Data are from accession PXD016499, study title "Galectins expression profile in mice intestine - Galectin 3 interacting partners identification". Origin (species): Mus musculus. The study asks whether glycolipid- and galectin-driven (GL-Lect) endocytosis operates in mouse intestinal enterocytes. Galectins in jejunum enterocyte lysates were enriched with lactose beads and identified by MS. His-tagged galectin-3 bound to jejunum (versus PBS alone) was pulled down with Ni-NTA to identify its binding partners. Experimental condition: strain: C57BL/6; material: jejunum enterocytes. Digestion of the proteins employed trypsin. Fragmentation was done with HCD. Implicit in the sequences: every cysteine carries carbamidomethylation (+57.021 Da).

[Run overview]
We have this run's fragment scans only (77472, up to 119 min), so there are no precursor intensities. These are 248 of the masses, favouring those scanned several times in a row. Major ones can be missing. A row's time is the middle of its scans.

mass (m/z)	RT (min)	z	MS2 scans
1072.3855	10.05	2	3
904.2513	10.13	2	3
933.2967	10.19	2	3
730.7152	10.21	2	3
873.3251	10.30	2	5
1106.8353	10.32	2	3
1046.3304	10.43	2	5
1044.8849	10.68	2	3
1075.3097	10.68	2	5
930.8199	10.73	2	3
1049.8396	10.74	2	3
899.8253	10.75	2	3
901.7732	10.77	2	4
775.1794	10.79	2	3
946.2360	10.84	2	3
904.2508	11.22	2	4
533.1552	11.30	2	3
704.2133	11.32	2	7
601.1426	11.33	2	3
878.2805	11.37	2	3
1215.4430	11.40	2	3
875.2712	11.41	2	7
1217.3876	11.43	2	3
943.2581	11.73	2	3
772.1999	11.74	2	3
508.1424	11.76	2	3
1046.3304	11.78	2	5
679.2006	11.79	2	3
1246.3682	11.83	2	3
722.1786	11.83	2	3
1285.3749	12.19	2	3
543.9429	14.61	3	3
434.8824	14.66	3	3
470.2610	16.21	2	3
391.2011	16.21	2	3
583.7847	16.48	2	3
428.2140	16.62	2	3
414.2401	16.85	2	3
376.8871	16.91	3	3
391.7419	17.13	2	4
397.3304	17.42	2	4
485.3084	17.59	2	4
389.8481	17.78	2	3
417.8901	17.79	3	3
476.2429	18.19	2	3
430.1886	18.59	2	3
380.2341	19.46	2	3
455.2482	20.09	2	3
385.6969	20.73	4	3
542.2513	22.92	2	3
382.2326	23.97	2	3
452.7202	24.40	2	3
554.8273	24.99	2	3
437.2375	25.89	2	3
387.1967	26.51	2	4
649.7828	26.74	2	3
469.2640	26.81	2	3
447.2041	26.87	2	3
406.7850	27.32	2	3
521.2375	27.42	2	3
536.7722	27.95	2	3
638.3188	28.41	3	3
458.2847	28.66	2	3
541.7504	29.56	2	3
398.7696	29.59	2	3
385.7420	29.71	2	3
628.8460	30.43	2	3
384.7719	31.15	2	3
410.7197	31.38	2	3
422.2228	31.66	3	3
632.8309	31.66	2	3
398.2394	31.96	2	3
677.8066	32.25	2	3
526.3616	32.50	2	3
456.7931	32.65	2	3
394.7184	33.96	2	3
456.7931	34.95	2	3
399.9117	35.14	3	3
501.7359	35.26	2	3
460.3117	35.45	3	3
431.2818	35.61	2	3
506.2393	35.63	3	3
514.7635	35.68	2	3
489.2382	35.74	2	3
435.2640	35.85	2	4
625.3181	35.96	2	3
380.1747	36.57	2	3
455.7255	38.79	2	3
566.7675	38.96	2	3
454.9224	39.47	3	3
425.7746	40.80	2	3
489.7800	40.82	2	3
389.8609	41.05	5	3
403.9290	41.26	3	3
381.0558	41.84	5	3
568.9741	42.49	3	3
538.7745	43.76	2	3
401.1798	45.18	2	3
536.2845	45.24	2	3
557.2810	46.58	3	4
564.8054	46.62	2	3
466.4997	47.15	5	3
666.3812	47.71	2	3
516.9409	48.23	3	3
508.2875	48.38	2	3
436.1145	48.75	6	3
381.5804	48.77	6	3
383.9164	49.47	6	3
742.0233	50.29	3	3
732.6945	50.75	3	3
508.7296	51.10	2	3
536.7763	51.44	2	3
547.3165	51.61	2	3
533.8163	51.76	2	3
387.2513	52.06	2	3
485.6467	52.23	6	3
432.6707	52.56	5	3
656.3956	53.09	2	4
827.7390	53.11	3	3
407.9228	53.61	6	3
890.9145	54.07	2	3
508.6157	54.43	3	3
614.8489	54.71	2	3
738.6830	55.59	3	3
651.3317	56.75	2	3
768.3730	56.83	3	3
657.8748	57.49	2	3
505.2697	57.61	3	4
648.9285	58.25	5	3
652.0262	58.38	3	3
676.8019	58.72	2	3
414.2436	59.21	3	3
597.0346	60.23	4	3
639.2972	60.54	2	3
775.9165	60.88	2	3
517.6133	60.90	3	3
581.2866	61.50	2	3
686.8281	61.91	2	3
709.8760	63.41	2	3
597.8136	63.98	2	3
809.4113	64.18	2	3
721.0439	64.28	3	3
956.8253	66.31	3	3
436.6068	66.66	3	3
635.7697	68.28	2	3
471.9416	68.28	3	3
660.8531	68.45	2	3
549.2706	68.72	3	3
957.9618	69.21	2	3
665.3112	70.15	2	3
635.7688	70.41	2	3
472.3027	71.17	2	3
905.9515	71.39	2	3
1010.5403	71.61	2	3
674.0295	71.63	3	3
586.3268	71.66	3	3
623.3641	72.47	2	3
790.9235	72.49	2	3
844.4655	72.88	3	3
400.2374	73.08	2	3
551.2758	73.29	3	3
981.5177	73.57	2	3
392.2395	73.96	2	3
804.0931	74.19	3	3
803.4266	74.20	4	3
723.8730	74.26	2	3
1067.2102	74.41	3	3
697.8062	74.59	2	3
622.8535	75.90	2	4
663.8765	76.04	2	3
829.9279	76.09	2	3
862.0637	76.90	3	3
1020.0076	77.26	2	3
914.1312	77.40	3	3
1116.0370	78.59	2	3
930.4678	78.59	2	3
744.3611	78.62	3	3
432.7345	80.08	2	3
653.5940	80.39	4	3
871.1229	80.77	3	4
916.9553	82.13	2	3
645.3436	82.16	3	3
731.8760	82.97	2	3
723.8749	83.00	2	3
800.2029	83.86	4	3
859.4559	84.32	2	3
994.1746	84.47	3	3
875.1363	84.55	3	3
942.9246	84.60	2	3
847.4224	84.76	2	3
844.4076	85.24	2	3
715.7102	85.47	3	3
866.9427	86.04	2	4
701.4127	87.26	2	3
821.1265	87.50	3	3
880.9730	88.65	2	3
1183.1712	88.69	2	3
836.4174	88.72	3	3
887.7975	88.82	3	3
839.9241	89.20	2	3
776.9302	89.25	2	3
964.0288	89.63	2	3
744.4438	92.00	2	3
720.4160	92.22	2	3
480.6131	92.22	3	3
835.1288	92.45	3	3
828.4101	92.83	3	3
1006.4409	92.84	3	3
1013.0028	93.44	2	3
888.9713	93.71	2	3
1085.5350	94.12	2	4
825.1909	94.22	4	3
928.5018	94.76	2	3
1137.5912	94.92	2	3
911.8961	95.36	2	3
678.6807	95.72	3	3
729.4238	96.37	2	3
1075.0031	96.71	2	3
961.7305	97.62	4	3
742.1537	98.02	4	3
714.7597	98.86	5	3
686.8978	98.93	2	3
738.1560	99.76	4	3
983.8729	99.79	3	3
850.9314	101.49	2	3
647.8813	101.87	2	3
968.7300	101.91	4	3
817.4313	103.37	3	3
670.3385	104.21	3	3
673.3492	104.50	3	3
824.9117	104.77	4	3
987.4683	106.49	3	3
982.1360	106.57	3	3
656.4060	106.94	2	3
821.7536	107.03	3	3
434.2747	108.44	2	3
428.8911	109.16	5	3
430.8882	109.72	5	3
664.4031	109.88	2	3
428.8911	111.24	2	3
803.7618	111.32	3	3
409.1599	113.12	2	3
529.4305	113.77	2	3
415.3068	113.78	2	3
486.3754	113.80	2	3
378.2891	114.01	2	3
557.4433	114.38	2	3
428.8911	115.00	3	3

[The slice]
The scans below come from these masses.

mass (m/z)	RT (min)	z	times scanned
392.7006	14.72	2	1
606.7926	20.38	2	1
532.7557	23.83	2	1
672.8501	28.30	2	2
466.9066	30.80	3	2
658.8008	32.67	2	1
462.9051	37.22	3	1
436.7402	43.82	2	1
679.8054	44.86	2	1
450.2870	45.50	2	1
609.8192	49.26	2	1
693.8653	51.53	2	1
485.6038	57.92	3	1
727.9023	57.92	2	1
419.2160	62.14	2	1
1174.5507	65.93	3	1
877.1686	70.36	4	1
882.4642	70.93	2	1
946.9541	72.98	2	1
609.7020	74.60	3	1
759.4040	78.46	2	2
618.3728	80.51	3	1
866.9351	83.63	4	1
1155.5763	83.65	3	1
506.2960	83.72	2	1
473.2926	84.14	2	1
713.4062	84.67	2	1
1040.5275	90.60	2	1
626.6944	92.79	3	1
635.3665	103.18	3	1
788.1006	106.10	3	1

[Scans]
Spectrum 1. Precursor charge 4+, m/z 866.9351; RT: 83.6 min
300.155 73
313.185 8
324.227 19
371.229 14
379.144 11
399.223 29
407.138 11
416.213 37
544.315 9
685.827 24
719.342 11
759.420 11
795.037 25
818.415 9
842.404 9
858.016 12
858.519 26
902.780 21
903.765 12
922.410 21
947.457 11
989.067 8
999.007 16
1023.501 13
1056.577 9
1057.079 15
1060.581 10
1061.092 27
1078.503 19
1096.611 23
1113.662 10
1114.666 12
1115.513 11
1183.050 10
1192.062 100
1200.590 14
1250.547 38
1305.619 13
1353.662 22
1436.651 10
Ions assigned: {"416.213": "y4", "922.410": "y8", "1078.503": "y10 +GV", "1250.547": "y12 +GD", "1436.651": "y14 +SV", "1192.062": "y24^2", "795.037": "y24^3", "1353.662": "y27^2 +PLI", "902.780": "y27^3", "300.155": "b3 +GEL", "399.223": "b4 +V", "1183.050": "y24-H2O^2", "371.229": "a4", "313.185": "int VVN", "324.227": "int PLI"}
Interpretation: GELVVNFPLIPGHEGAGIVESVGDGVCSMKPGDK
ID confidence: strong, 90%

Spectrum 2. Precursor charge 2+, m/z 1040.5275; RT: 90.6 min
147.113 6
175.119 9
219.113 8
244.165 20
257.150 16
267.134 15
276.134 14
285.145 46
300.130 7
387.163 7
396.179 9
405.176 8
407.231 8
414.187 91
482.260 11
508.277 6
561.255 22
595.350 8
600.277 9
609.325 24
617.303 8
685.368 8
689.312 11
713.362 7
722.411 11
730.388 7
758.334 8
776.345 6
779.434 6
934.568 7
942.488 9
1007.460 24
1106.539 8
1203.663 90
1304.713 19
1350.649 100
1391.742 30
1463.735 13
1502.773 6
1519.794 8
Ions assigned: {"147.113": "y1 +K", "244.165": "y2 +P", "407.231": "y3 +Y", "508.277": "y4 +T", "609.325": "y5 +T", "722.411": "y6 +I", "934.568": "y8 +IV", "1203.663": "y11 +PGD", "1304.713": "y12 +T", "1391.742": "y13 +S", "1519.794": "y14 +Q", "285.145": "b2 +(+42.01)-IE", "414.187": "b3 +E", "561.255": "b4 +F", "689.312": "b5 +Q", "776.345": "b6 +S", "1502.773": "y14-NH3", "267.134": "b2-H2O", "396.179": "b3-H2O", "758.334": "b6-H2O", "257.150": "a2", "276.134": "int FQ", "387.163": "int EFQ-H2O", "405.176": "int EFQ", "482.260": "int PGDIV"}
Interpretation: (+42.01)-IEEFQSTPGDIVITTYPK
ID confidence: strong, 85%

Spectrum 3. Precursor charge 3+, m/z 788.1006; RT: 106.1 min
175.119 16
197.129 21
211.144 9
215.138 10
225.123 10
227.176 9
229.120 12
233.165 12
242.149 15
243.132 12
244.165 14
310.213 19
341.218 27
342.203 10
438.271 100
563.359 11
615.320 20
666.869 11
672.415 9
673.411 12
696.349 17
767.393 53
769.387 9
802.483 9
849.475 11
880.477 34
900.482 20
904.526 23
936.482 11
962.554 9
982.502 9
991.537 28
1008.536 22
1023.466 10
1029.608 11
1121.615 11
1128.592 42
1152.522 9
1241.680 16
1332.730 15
Ions assigned: {"244.165": "y2 +PK", "341.218": "y3 +P", "438.271": "y4 +P", "696.349": "y6 +EE", "767.393": "y7 +A", "880.477": "y8 +L", "1008.536": "y9 +Q", "1121.615": "y10 +L", "900.482": "b9", "1128.592": "b11 +LD", "1241.680": "b12 +L", "769.387": "b8-H2O", "233.165": "a2", "227.176": "int LL", "229.120": "int LD", "242.149": "int LQ", "342.203": "int LLD"}
Interpretation: FLGPDGSLLLDLLQLAEEPPPK
ID confidence: strong, 90%

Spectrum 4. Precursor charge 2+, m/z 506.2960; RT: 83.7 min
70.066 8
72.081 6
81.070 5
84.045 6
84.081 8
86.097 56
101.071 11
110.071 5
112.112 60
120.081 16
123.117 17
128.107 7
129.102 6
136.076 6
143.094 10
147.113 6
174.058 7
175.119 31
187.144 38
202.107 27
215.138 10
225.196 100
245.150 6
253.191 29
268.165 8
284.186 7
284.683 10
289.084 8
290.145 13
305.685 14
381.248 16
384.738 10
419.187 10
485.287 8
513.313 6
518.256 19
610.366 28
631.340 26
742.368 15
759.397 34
Ions assigned: {"175.119": "y1 +R", "290.145": "y2 +D", "419.187": "y3 +E", "518.256": "y4 +V", "631.340": "y5 +L", "759.397": "y6 +Q", "253.191": "b2 +(+26.02)-LL", "381.248": "b3 +Q", "742.368": "y6-NH3", "112.112": "a1", "225.196": "a2", "72.081": "imm. V", "84.045": "imm. E-H2O", "86.097": "imm. L/I", "101.071": "imm. Q"}
Interpretation: (+26.02)-LLQLVEDR
ID confidence: strong, 85%

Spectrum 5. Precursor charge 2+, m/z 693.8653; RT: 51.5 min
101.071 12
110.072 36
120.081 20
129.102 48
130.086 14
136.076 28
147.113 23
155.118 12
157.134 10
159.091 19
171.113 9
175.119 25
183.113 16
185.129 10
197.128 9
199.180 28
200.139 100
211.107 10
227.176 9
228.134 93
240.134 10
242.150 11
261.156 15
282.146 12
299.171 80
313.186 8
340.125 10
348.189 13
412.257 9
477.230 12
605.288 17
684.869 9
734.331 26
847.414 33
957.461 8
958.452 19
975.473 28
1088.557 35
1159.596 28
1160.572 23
Ions assigned: {"147.113": "y1 +K", "261.156": "y2 +N", "348.189": "y3 +S", "477.230": "y4 +E", "605.288": "y5 +Q", "734.331": "y6 +E", "847.414": "y7 +L", "975.473": "y8 +Q", "1088.557": "y9 +L", "1159.596": "y10 +A", "228.134": "b2 +NL", "299.171": "b3 +A", "412.257": "b4 +L", "129.102": "y1-H2O", "130.086": "y1-NH3", "957.461": "y8-H2O", "958.452": "y8-NH3", "211.107": "b2-NH3", "282.146": "b3-NH3", "200.139": "a2", "157.134": "int LA-CO", "185.129": "int LA", "242.150": "int LQ", "313.186": "int ALQ", "101.071": "imm. Q"}
Interpretation: NLALQLEQESNK
ID confidence: very strong, 99%

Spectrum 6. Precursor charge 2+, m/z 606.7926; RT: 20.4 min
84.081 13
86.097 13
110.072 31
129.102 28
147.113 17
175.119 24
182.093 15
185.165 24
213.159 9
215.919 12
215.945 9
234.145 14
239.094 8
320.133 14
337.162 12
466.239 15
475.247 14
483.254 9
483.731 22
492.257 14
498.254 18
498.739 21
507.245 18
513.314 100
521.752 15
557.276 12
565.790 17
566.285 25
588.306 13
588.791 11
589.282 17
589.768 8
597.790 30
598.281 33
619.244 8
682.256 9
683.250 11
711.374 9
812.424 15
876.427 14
Ions assigned: {"175.119": "y1 +R", "513.314": "y4 +PQL", "876.427": "y7 +TM(+15.99)D", "507.245": "y8^2 +H", "337.162": "b3 +QAH", "711.374": "y6-CH4SO", "812.424": "y7-CH4SO", "475.247": "y8-CH4SO^2", "182.093": "b2-H2O", "320.133": "b3-NH3", "682.256": "b6-H2O", "683.250": "b6-NH3", "597.790": "prec-H2O^2", "598.281": "prec-NH3^2", "86.097": "imm. L/I", "110.072": "imm. H"}
Interpretation: QAHTM(+15.99)DPQLR
ID confidence: strong, 90%

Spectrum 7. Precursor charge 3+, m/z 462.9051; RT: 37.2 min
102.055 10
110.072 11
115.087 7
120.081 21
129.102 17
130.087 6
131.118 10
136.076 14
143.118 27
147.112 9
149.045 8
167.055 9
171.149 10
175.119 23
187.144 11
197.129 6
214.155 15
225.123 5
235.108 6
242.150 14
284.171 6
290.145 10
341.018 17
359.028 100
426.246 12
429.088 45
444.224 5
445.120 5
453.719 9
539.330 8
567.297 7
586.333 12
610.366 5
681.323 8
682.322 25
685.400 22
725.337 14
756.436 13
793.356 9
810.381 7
Ions assigned: nothing assigned
Interpretation: no peptide assigned

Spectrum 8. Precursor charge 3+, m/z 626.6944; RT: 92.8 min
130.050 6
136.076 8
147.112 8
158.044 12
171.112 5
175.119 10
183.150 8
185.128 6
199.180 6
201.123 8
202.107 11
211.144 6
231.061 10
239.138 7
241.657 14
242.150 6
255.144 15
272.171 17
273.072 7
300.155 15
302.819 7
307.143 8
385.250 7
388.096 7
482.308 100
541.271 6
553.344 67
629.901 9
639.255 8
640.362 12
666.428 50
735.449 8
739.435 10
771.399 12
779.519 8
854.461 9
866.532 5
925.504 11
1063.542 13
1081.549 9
Ions assigned: {"175.119": "y1 +R", "272.171": "y2 +P", "385.250": "y3 +L", "482.308": "y4 +P", "241.657": "y4^2", "553.344": "y5 +A", "666.428": "y6 +L", "779.519": "y7 +L", "171.112": "b2 +LG", "300.155": "b3 +E", "640.362": "b6 +IQV", "739.435": "b7 +V", "854.461": "b8 +D", "925.504": "b9 +A", "255.144": "y2-NH3", "1081.549": "b11-H2O", "183.150": "int PL-CO", "185.128": "int LA", "201.123": "int SL", "211.144": "int PL", "242.150": "int IQ"}
Interpretation: LGEIQVVDASSLLAPLPR
ID confidence: very strong, 99%

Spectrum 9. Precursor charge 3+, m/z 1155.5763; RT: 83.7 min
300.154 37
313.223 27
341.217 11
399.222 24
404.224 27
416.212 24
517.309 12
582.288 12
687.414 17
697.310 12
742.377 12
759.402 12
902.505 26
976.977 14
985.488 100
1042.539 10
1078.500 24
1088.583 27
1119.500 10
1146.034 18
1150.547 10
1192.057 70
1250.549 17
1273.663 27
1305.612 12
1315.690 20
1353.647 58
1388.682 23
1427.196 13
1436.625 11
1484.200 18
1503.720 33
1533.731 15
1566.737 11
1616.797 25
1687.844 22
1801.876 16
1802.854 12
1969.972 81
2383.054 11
Same neutral mass as scan 1, in a different charge state and at about the same time. Shared peaks include scan 1's b3, b4, y4, y10, y12, y14, y24^2 and y27^2.
Ions assigned: {"416.212": "y4", "1078.500": "y10", "1250.549": "y12 +GD", "1436.625": "y14 +SV", "2383.054": "y24", "1192.057": "y24^2", "1353.647": "y27^2 +PLI", "1427.196": "y28^2 +F", "1484.200": "y29^2 +N", "1533.731": "y30^2 +V", "300.154": "b3 +GEL", "399.222": "b4 +V", "759.402": "b7 +VNF", "742.377": "b7-NH3", "341.217": "int AGIV"}
Interpretation: GELVVNFPLIPGHEGAGIVESVGDGVCSMKPGDK
ID confidence: strong, 90%

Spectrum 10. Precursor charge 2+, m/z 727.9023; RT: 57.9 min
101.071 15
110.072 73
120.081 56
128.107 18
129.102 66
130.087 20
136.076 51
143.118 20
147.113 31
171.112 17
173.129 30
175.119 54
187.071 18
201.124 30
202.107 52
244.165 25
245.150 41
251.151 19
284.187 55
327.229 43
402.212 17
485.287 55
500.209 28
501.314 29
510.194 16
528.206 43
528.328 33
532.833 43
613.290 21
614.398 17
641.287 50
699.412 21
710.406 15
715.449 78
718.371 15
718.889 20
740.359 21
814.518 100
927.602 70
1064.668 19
Ions assigned: {"175.119": "y1 +R", "501.314": "y5", "614.398": "y6 +L", "715.449": "y7 +T", "814.518": "y8 +V", "927.602": "y9 +L", "1064.668": "y10 +H", "532.833": "y10^2", "528.206": "b5", "641.287": "b6 +L", "740.359": "b7 +V", "510.194": "b5-H2O", "500.209": "a5", "718.889": "prec-H2O^2", "143.118": "int LG-CO", "171.112": "int LG", "173.129": "int VT-CO", "201.124": "int VT", "251.151": "int HL", "110.072": "imm. H"}
Interpretation: SDSTHLVTLGGVLR
ID confidence: very strong, 99%

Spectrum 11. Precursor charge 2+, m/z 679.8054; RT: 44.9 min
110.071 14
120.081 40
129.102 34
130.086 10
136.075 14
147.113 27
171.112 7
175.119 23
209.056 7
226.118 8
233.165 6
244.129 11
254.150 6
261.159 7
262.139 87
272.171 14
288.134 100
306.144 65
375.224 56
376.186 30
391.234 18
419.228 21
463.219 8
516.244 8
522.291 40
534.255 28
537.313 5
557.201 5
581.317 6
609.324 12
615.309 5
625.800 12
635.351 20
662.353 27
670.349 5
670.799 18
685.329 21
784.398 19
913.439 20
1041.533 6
Ions assigned: {"175.119": "y1 +R", "685.329": "y5", "784.398": "y6 +V", "913.439": "y7 +E", "1041.533": "y8 +K", "557.201": "b4-H2O", "670.799": "prec-H2O^2", "120.081": "imm. F", "136.075": "imm. Y"}
Interpretation: (+42.01)-CDKEVYFAER
ID confidence: weak, 50%

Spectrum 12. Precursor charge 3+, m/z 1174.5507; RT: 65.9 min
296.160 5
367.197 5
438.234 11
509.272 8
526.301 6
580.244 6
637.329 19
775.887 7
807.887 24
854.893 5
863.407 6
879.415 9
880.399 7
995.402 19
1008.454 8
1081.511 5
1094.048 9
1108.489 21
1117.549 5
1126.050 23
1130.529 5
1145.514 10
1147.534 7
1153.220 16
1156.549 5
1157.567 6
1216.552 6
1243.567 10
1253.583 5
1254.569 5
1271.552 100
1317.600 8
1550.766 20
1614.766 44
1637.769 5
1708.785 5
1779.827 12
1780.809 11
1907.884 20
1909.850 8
Ions assigned: {"580.244": "y5", "879.415": "y7 +WL", "1008.454": "y8 +E", "1145.514": "y9 +H", "1216.552": "y10 +A", "1317.600": "y11 +T", "1614.766": "y14 +PSL", "807.887": "y14^2", "1126.050": "y21^2", "995.402": "b8", "1108.489": "b9 +I", "1271.552": "b10 +Y", "1708.785": "b15", "854.893": "b15^2", "1779.827": "b16 +A", "1907.884": "b17 +Q", "1081.511": "y9-CH4SO", "1550.766": "y14-CH4SO", "775.887": "y14-CH4SO^2", "863.407": "y15-NH3^2", "1094.048": "y21-CH4SO^2", "1153.220": "prec-CH4SO^3", "296.160": "int PPT", "367.197": "int PPTA", "438.234": "int PPTAA", "509.272": "int PPTAAA"}
Interpretation: RSESYQEDIYPPTAAAQPSLTAHEWLSGM(+15.99)NR
ID confidence: strong, 90%

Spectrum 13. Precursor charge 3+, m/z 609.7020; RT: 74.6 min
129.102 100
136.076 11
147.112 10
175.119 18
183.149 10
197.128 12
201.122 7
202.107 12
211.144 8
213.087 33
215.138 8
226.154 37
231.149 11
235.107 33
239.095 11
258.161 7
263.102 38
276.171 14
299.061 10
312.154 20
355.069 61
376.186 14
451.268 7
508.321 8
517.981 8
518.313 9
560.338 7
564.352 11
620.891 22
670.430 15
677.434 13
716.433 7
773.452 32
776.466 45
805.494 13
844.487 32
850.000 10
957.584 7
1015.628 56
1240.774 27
Ions assigned: {"175.119": "y1 +R", "451.268": "y3 +YI", "564.352": "y4 +L", "677.434": "y5 +I", "805.494": "y6 +Q", "1015.628": "y8 +PL", "508.321": "y8^2", "1240.774": "y10 +PK", "620.891": "y10^2", "670.430": "y11^2 +V", "776.466": "y13^2 +PD", "517.981": "y13^3", "850.000": "y14^2 +F", "276.171": "b2 +KF", "258.161": "b2-H2O", "312.154": "int PDV", "136.076": "imm. Y", "518.313": "y13^3 iso1"}
Interpretation: KFPDVPKPLQILYIR
ID confidence: very strong, 99%

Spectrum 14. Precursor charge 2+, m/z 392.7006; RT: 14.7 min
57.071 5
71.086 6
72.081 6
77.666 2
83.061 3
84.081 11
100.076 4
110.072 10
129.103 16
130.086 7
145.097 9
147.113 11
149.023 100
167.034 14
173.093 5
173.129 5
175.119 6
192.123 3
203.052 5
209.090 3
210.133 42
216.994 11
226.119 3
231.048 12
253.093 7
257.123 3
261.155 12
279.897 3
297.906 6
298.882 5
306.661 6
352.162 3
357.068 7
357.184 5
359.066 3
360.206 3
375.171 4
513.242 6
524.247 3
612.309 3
Ions assigned: {"147.113": "y1 +K", "261.155": "y2 +N", "513.242": "y4 +HD", "257.123": "y4^2", "612.309": "y5 +V", "306.661": "y5^2", "357.184": "y6^2 +T", "173.093": "b2 +AT", "524.247": "b5 +VHD", "129.103": "y1-H2O", "130.086": "y1-NH3", "145.097": "a2", "352.162": "int VHD", "72.081": "imm. V", "84.081": "imm. K-NH3", "110.072": "imm. H"}
Interpretation: ATVHDNK
ID confidence: very strong, 99%

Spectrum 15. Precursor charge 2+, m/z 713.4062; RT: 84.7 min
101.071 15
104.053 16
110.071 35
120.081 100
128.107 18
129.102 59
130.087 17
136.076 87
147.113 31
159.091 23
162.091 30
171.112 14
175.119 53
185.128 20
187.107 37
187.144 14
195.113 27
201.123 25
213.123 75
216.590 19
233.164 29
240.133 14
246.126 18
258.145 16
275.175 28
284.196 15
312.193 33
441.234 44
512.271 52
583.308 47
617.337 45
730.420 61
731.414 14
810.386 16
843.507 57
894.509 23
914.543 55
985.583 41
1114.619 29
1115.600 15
Ions assigned: {"175.119": "y1 +R", "617.337": "y5", "730.420": "y6 +I", "843.507": "y7 +L", "914.543": "y8 +A", "985.583": "y9 +A", "1114.619": "y10 +E", "213.123": "b2 +(+42.01)-LG", "312.193": "b3 +V", "441.234": "b4 +E", "512.271": "b5 +A", "583.308": "b6 +A", "195.113": "b2-H2O", "128.107": "a1", "185.128": "a2", "284.196": "a3"}
Interpretation: (+42.01)-LGVEAALINTNLR
ID confidence: strong, 90%

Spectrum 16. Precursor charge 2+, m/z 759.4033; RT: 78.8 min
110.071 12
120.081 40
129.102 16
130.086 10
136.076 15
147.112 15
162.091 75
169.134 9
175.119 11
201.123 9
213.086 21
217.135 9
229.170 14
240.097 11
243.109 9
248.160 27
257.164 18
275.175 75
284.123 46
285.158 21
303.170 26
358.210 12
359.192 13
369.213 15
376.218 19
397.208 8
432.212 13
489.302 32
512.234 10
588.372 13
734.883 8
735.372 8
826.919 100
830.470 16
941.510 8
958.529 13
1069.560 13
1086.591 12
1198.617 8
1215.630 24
Ions assigned: {"147.112": "y1 +K", "248.160": "y2 +T", "376.218": "y3 +Q", "489.302": "y4 +L", "588.372": "y5 +V", "830.470": "y7 +NQ", "958.529": "y8 +Q", "1086.591": "y9 +Q", "1215.630": "y10 +E", "303.170": "b2 +(+42.01)-FL", "432.212": "b3 +E", "129.102": "y1-H2O", "130.086": "y1-NH3", "358.210": "y3-H2O", "359.192": "y3-NH3", "941.510": "y8-NH3", "1069.560": "y9-NH3", "285.158": "b2-H2O", "162.091": "a1", "275.175": "a2", "243.109": "int QN", "120.081": "imm. F"}
Interpretation: (+42.01)-FLEQQNQVLQTK
ID confidence: moderate, 80%

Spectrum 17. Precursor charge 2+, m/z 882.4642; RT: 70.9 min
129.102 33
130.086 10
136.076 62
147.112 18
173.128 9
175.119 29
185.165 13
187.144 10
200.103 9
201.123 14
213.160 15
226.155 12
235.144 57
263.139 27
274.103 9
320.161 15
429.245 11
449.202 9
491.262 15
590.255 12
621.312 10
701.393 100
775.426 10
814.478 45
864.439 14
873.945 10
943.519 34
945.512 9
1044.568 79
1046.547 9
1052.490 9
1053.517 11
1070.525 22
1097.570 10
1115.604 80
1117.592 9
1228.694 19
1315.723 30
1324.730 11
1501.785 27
Ions assigned: {"175.119": "y1 +R", "491.262": "y4 +STQ", "701.393": "y6 +PI", "814.478": "y7 +L", "943.519": "y8 +E", "1044.568": "y9 +T", "1115.604": "y10 +A", "1228.694": "y11 +L", "1315.723": "y12 +S", "1501.785": "y14 +GE", "263.139": "b2 +YV", "320.161": "b3 +G", "449.202": "b4 +E", "235.144": "a2", "873.945": "prec-NH3^2", "173.128": "int SL-CO", "201.123": "int SL", "274.103": "int GES", "136.076": "imm. Y"}
Interpretation: YVGESLATELPISTQR
ID confidence: very strong, 99%

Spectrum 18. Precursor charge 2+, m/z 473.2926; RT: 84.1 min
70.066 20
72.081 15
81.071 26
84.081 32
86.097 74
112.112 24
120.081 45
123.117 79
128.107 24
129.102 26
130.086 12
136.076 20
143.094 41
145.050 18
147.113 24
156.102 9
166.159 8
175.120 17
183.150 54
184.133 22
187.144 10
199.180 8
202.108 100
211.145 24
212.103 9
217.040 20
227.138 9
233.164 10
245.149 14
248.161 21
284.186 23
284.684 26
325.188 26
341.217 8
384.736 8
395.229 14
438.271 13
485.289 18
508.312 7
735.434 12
Ions assigned: {"147.113": "y1 +K", "248.161": "y2 +T", "508.312": "y4 +FI", "325.188": "b3 +LNP", "438.271": "b4 +L", "129.102": "y1-H2O", "130.086": "y1-NH3", "70.066": "imm. P", "84.081": "imm. K-NH3", "86.097": "imm. L/I", "120.081": "imm. F"}
Interpretation: LNPLFITK
ID confidence: moderate, 65%
Also possible: LPNLFITK - very weak, 35%

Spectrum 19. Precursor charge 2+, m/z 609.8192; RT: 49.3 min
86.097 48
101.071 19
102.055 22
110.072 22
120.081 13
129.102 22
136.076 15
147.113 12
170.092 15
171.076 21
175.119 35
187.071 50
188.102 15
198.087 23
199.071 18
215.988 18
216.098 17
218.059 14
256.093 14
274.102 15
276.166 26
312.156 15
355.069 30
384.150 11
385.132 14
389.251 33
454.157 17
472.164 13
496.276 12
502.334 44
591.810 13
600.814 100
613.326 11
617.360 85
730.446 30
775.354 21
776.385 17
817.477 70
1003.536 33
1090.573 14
Ions assigned: {"175.119": "y1 +R", "276.166": "y2 +T", "389.251": "y3 +I", "502.334": "y4 +I", "617.360": "y5 +D", "730.446": "y6 +I", "817.477": "y7 +S", "1003.536": "y9 +GE", "1090.573": "y10 +S", "216.098": "b2 +QS", "198.087": "b2-H2O", "199.071": "b2-NH3", "256.093": "b3-NH3", "384.150": "b4-H2O", "385.132": "b4-NH3", "472.164": "b5-NH3", "101.071": "a1", "188.102": "a2", "600.814": "prec-H2O^2", "187.071": "int GE", "274.102": "int SGE", "86.097": "imm. L/I", "102.055": "imm. E"}
Interpretation: QSGESIDIITR
ID confidence: very strong, 99%

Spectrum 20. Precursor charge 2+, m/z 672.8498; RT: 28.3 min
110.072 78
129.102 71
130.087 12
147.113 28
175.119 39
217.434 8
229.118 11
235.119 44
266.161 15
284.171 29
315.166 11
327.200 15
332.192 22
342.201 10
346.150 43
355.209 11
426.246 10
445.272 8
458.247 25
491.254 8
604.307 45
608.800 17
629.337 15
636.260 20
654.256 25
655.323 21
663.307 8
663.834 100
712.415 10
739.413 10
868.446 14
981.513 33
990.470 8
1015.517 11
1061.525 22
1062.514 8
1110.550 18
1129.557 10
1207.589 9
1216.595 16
Ions assigned: {"147.113": "y1 +K", "284.171": "y2 +H", "355.209": "y3 +A", "426.246": "y4 +A", "739.413": "y7 +EAL", "868.446": "y8 +E", "1015.517": "y9 +F", "1129.557": "y10 +N", "1216.595": "y11 +S", "608.800": "y11^2", "1061.525": "b10", "129.102": "y1-H2O", "130.087": "y1-NH3", "266.161": "y2-H2O", "663.834": "prec-H2O^2", "327.200": "int ALAA", "110.072": "imm. H"}
Interpretation: KSNFEEALAAHK
ID confidence: very strong, 99%

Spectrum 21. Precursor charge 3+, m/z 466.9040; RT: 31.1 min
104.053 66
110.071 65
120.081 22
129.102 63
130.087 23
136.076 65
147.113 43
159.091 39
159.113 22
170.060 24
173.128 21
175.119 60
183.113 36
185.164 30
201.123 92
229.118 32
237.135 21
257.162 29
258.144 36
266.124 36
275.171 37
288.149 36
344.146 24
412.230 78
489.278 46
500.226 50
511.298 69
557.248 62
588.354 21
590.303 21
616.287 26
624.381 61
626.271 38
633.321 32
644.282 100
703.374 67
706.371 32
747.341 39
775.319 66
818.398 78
Ions assigned: {"147.113": "y1 +K", "275.171": "y2 +Q", "412.230": "y3 +H", "511.298": "y4 +V", "624.381": "y5 +L", "288.149": "b2 +RM", "500.226": "b4 +PD", "557.248": "b5 +G", "644.282": "b6 +S", "775.319": "b7 +M", "129.102": "y1-H2O", "130.087": "y1-NH3", "257.162": "y2-H2O", "258.144": "y2-NH3", "626.271": "b6-H2O", "616.287": "a6", "237.135": "int VH", "266.124": "int HQ", "104.053": "imm. M", "110.071": "imm. H"}
Interpretation: RMPDGSMLVHQK
ID confidence: very strong, 99%

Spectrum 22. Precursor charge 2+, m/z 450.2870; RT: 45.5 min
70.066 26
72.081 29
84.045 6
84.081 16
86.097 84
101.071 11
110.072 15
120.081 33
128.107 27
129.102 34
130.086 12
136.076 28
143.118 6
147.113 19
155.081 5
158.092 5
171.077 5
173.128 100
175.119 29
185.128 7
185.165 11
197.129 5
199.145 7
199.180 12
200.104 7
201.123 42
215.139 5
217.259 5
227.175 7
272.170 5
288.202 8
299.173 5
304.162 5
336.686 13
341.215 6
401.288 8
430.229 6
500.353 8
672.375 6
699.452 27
Ions assigned: {"175.119": "y1 +R", "288.202": "y2 +I", "401.288": "y3 +L", "500.353": "y4 +V", "699.452": "y6 +AQ", "201.123": "b2 +TV", "158.092": "y1-NH3", "173.128": "a2", "199.180": "int LI-CO", "200.104": "int AQ", "227.175": "int LI", "299.173": "int VAQ", "72.081": "imm. V", "84.045": "imm. Q-NH3", "86.097": "imm. L/I", "101.071": "imm. Q"}
Interpretation: TVAQVLIR
ID confidence: very strong, 99%

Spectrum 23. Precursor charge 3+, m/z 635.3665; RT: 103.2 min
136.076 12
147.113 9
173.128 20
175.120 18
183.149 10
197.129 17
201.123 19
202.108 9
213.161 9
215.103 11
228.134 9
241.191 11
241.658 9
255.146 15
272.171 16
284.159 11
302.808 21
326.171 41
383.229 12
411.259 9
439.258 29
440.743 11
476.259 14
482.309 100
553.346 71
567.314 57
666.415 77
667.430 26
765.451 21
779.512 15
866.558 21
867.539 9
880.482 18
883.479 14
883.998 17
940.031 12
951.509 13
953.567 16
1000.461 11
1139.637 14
Compared with scan 8, this peptide measures about 26.02 Da heavier. Recurring here: scan 8's y1, y2, y4, y4^2, y5 and y7. Moved by the same mass: scan 8's b2 to 197.129, b3 to 326.171, b7 to 765.451, b8 to 880.482, b9 to 951.509.
Ions assigned: {"175.120": "y1 +R", "272.171": "y2 +P", "482.309": "y4 +PL", "241.658": "y4^2", "553.346": "y5 +A", "779.512": "y7 +LL", "866.558": "y8 +S", "953.567": "y9 +S", "1139.637": "y11 +DA", "197.129": "b2 +(+26.02)-LG", "326.171": "b3 +E", "439.258": "b4 +I", "567.314": "b5 +Q", "765.451": "b7 +VV", "880.482": "b8 +D", "951.509": "b9 +A", "255.146": "y2-NH3", "411.259": "a4", "173.128": "int SL-CO", "201.123": "int SL", "215.103": "int VD", "228.134": "int QV"}
Interpretation: (+26.02)-LGEIQVVDASSLLAPLPR
ID confidence: strong, 85%

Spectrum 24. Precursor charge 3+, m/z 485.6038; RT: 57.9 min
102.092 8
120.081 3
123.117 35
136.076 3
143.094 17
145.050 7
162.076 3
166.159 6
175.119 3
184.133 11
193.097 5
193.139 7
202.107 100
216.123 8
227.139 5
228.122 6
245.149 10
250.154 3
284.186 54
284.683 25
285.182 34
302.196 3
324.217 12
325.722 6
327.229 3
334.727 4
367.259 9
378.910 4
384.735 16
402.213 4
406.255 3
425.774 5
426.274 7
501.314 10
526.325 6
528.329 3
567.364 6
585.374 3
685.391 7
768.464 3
Ions assigned: {"175.119": "y1 +R", "501.314": "y5"}
Interpretation: SDSTHLVTLGGVLR
ID confidence: weak, 60%

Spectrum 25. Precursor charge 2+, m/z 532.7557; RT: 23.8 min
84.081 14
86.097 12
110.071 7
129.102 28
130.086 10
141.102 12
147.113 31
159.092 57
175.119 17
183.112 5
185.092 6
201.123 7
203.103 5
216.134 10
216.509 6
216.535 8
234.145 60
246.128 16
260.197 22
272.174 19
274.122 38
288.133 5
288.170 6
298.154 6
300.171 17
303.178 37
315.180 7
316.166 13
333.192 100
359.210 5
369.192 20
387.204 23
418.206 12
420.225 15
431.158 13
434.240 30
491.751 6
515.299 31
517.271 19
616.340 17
Ions assigned: {"175.119": "y1 +R", "303.178": "y2 +Q", "418.206": "y3 +D", "517.271": "y4 +V", "616.340": "y5 +V", "431.158": "b4-H2O", "203.103": "a2"}
Interpretation: ETAM(+15.99)VVDQR
ID confidence: very strong, 99%

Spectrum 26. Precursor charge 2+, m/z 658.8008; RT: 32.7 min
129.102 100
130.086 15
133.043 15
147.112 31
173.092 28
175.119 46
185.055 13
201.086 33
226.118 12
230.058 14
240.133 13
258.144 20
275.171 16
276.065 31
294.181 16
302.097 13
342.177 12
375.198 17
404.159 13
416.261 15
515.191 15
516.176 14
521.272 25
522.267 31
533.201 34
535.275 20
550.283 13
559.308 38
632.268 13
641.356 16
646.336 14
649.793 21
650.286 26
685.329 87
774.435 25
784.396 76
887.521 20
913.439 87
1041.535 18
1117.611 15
Ions assigned: {"175.119": "y1 +R", "375.198": "y3 +AE", "522.267": "y4 +F", "685.329": "y5 +Y", "784.396": "y6 +V", "913.439": "y7 +E", "1041.535": "y8 +K", "521.272": "y8^2", "276.065": "b2 +CD", "404.159": "b3 +K", "533.201": "b4 +E", "632.268": "b5 +V", "515.191": "b4-H2O", "516.176": "b4-NH3", "133.043": "a1", "649.793": "prec-H2O^2", "650.286": "prec-NH3^2", "240.133": "int KE-H2O", "258.144": "int KE"}
Interpretation: CDKEVYFAER
ID confidence: very strong, 99%
Probably co-isolated: AETELKELEQK, charge 2, m/z 659.35; its peaks: y1 147.112, b2 201.086, y2 275.171, y5 646.336, y6 774.435, y7 887.521, y9 1117.611

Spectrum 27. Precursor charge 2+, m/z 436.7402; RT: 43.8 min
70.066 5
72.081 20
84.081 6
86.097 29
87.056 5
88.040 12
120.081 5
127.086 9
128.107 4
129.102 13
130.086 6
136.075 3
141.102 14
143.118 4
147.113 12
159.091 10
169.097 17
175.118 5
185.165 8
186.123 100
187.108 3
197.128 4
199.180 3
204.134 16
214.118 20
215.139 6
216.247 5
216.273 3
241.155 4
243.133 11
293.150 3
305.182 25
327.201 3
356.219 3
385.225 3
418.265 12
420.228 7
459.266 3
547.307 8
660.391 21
Ions assigned: {"147.113": "y1 +K", "418.265": "y4 +TVA", "547.307": "y5 +E", "197.128": "b2 +(+26.02)-GL", "129.102": "y1-H2O", "130.086": "y1-NH3", "72.081": "imm. V", "84.081": "imm. K-NH3", "86.097": "imm. L/I"}
Interpretation: (+26.02)-GLEETVAK
ID confidence: moderate, 75%

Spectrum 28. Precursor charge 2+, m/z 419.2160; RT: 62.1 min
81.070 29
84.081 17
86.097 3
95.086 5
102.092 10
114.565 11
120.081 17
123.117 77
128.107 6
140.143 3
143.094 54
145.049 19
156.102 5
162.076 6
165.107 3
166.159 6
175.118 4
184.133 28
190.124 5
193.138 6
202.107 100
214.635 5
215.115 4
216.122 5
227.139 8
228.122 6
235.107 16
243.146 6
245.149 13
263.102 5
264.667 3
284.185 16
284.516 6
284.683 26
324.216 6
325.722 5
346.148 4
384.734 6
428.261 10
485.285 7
Ions assigned: {"175.118": "y1 +R", "428.261": "y4 +PVG", "214.635": "y4^2", "263.102": "b2 +DF", "215.115": "y2-NH3", "235.107": "a2", "120.081": "imm. F"}
Interpretation: DFFPVGR
ID confidence: strong, 90%

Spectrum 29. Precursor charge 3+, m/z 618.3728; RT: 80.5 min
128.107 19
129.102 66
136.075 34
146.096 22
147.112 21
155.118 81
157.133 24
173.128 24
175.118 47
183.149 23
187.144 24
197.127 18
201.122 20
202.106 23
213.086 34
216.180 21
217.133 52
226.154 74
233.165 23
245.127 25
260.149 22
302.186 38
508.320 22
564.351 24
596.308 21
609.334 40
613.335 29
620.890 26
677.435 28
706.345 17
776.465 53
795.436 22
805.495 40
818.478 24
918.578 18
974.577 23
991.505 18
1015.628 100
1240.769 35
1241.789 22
Compared with scan 13, the neutral mass is about 26.01 Da heavier. Shared peaks include that scan's y4, y5, y6, y8, y8^2, y10, y10^2 and y13^2. Shifted by that mass: scan 13's b2 to 302.186.
Ions assigned: {"175.118": "y1 +R", "564.351": "y4 +LYI", "677.435": "y5 +I", "805.495": "y6 +Q", "918.578": "y7 +L", "1015.628": "y8 +P", "508.320": "y8^2", "1240.769": "y10 +PK", "620.890": "y10^2", "776.465": "y13^2 +PDV", "155.118": "b1 +(+26.02)-K", "302.186": "b2 +F", "613.335": "b5 +PDV", "596.308": "b5-NH3", "197.127": "int VP", "213.086": "int PD", "217.133": "int FP-CO", "226.154": "int PK", "245.127": "int FP", "136.075": "imm. Y"}
Interpretation: (+26.02)-KFPDVPKPLQILYIR
ID confidence: strong, 85%

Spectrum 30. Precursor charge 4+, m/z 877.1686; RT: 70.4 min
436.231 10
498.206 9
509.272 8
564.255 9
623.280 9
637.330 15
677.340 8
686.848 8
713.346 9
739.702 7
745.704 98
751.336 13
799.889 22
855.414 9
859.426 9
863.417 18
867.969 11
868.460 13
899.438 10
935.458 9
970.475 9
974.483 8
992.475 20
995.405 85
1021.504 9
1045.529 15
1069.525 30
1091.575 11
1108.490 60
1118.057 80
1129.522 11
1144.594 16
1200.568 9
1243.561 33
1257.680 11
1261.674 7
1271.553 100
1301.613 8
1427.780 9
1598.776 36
Compared with scan 12, the neutral mass is about 15.98 Da lighter. Shared peaks include scan 12's b8, b9 and b10. Shifted by that mass: scan 12's y5 to 564.255, y7 to 863.417, y9 to 1129.522, y10 to 1200.568, y11 to 1301.613.
Ions assigned: {"564.255": "y5", "677.340": "y6 +L", "863.417": "y7 +W", "1129.522": "y9 +HE", "1200.568": "y10 +A", "1301.613": "y11 +T", "1598.776": "y14 +PSL", "799.889": "y14^2", "899.438": "y16^2 +AQ", "970.475": "y18^2 +AA", "1069.525": "y20^2 +PT", "713.346": "y20^3", "1118.057": "y21^2 +P", "745.704": "y21^3", "623.280": "b5", "751.336": "b6 +Q", "995.405": "b8 +ED", "498.206": "b8^2", "1108.490": "b9 +I", "1271.553": "b10 +Y", "855.414": "y15-NH3^2", "1243.561": "a10", "509.272": "int PPTAAA"}
Interpretation: RSESYQEDIYPPTAAAQPSLTAHEWLSGMNR
ID confidence: very strong, 99%
Probably co-isolated: NPLGLIVALDENKEAR, charge 2, m/z 876.49; its peaks: y8 974.483, y9 1045.529, y10 1144.594, y11 1257.680, y13 1427.780

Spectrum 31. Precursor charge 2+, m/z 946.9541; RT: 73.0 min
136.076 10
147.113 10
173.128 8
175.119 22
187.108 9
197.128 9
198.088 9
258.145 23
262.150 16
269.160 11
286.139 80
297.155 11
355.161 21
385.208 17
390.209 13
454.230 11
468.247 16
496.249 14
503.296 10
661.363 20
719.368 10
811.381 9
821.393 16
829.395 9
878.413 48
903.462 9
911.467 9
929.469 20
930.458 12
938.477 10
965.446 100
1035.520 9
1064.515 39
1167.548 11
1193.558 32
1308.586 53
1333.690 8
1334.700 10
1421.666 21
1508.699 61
Ions assigned: {"175.119": "y1 +R", "262.150": "y2 +S", "390.209": "y3 +Q", "503.296": "y4 +L", "661.363": "y6 +GT", "821.393": "y7 +C", "878.413": "y8 +G", "965.446": "y9 +S", "1064.515": "y10 +V", "1193.558": "y11 +E", "1308.586": "y12 +D", "1421.666": "y13 +L", "1508.699": "y14 +S", "286.139": "b3 +DGL", "385.208": "b4 +V", "829.395": "b8", "454.230": "b5-H2O", "811.381": "b8-H2O", "258.145": "a3", "187.108": "int VS"}
Interpretation: DGLVSLDEVSGCGTLQSR
ID confidence: very strong, 99%

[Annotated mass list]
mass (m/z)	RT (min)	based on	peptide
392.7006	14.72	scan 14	ATVHDNK
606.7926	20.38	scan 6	QAHTM(+15.99)DPQLR
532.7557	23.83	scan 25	ETAM(+15.99)VVDQR
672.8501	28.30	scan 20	KSNFEEALAAHK
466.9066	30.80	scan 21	RMPDGSMLVHQK
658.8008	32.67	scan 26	CDKEVYFAER
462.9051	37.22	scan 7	unknown
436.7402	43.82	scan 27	(+26.02)-GLEETVAK (uncertain)
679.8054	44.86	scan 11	(+42.01)-CDKEVYFAER (uncertain)
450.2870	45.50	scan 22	TVAQVLIR
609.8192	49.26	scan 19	QSGESIDIITR
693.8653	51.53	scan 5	NLALQLEQESNK
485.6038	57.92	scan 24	SDSTHLVTLGGVLR (uncertain)
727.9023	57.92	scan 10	SDSTHLVTLGGVLR
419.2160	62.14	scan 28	DFFPVGR
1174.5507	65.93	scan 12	RSESYQEDIYPPTAAAQPSLTAHEWLSGM(+15.99)NR
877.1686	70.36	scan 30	RSESYQEDIYPPTAAAQPSLTAHEWLSGMNR
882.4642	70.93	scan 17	YVGESLATELPISTQR
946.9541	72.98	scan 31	DGLVSLDEVSGCGTLQSR
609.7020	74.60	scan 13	KFPDVPKPLQILYIR
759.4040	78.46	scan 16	(+42.01)-FLEQQNQVLQTK (uncertain)
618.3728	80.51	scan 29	(+26.02)-KFPDVPKPLQILYIR
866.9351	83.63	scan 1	GELVVNFPLIPGHEGAGIVESVGDGVCSMKPGDK
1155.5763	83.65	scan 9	GELVVNFPLIPGHEGAGIVESVGDGVCSMKPGDK
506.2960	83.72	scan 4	(+26.02)-LLQLVEDR
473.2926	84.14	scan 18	LNPLFITK (uncertain)
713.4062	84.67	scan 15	(+42.01)-LGVEAALINTNLR
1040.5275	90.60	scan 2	(+42.01)-IEEFQSTPGDIVITTYPK
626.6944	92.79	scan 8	LGEIQVVDASSLLAPLPR
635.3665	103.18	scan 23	(+26.02)-LGEIQVVDASSLLAPLPR
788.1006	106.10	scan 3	FLGPDGSLLLDLLQLAEEPPPK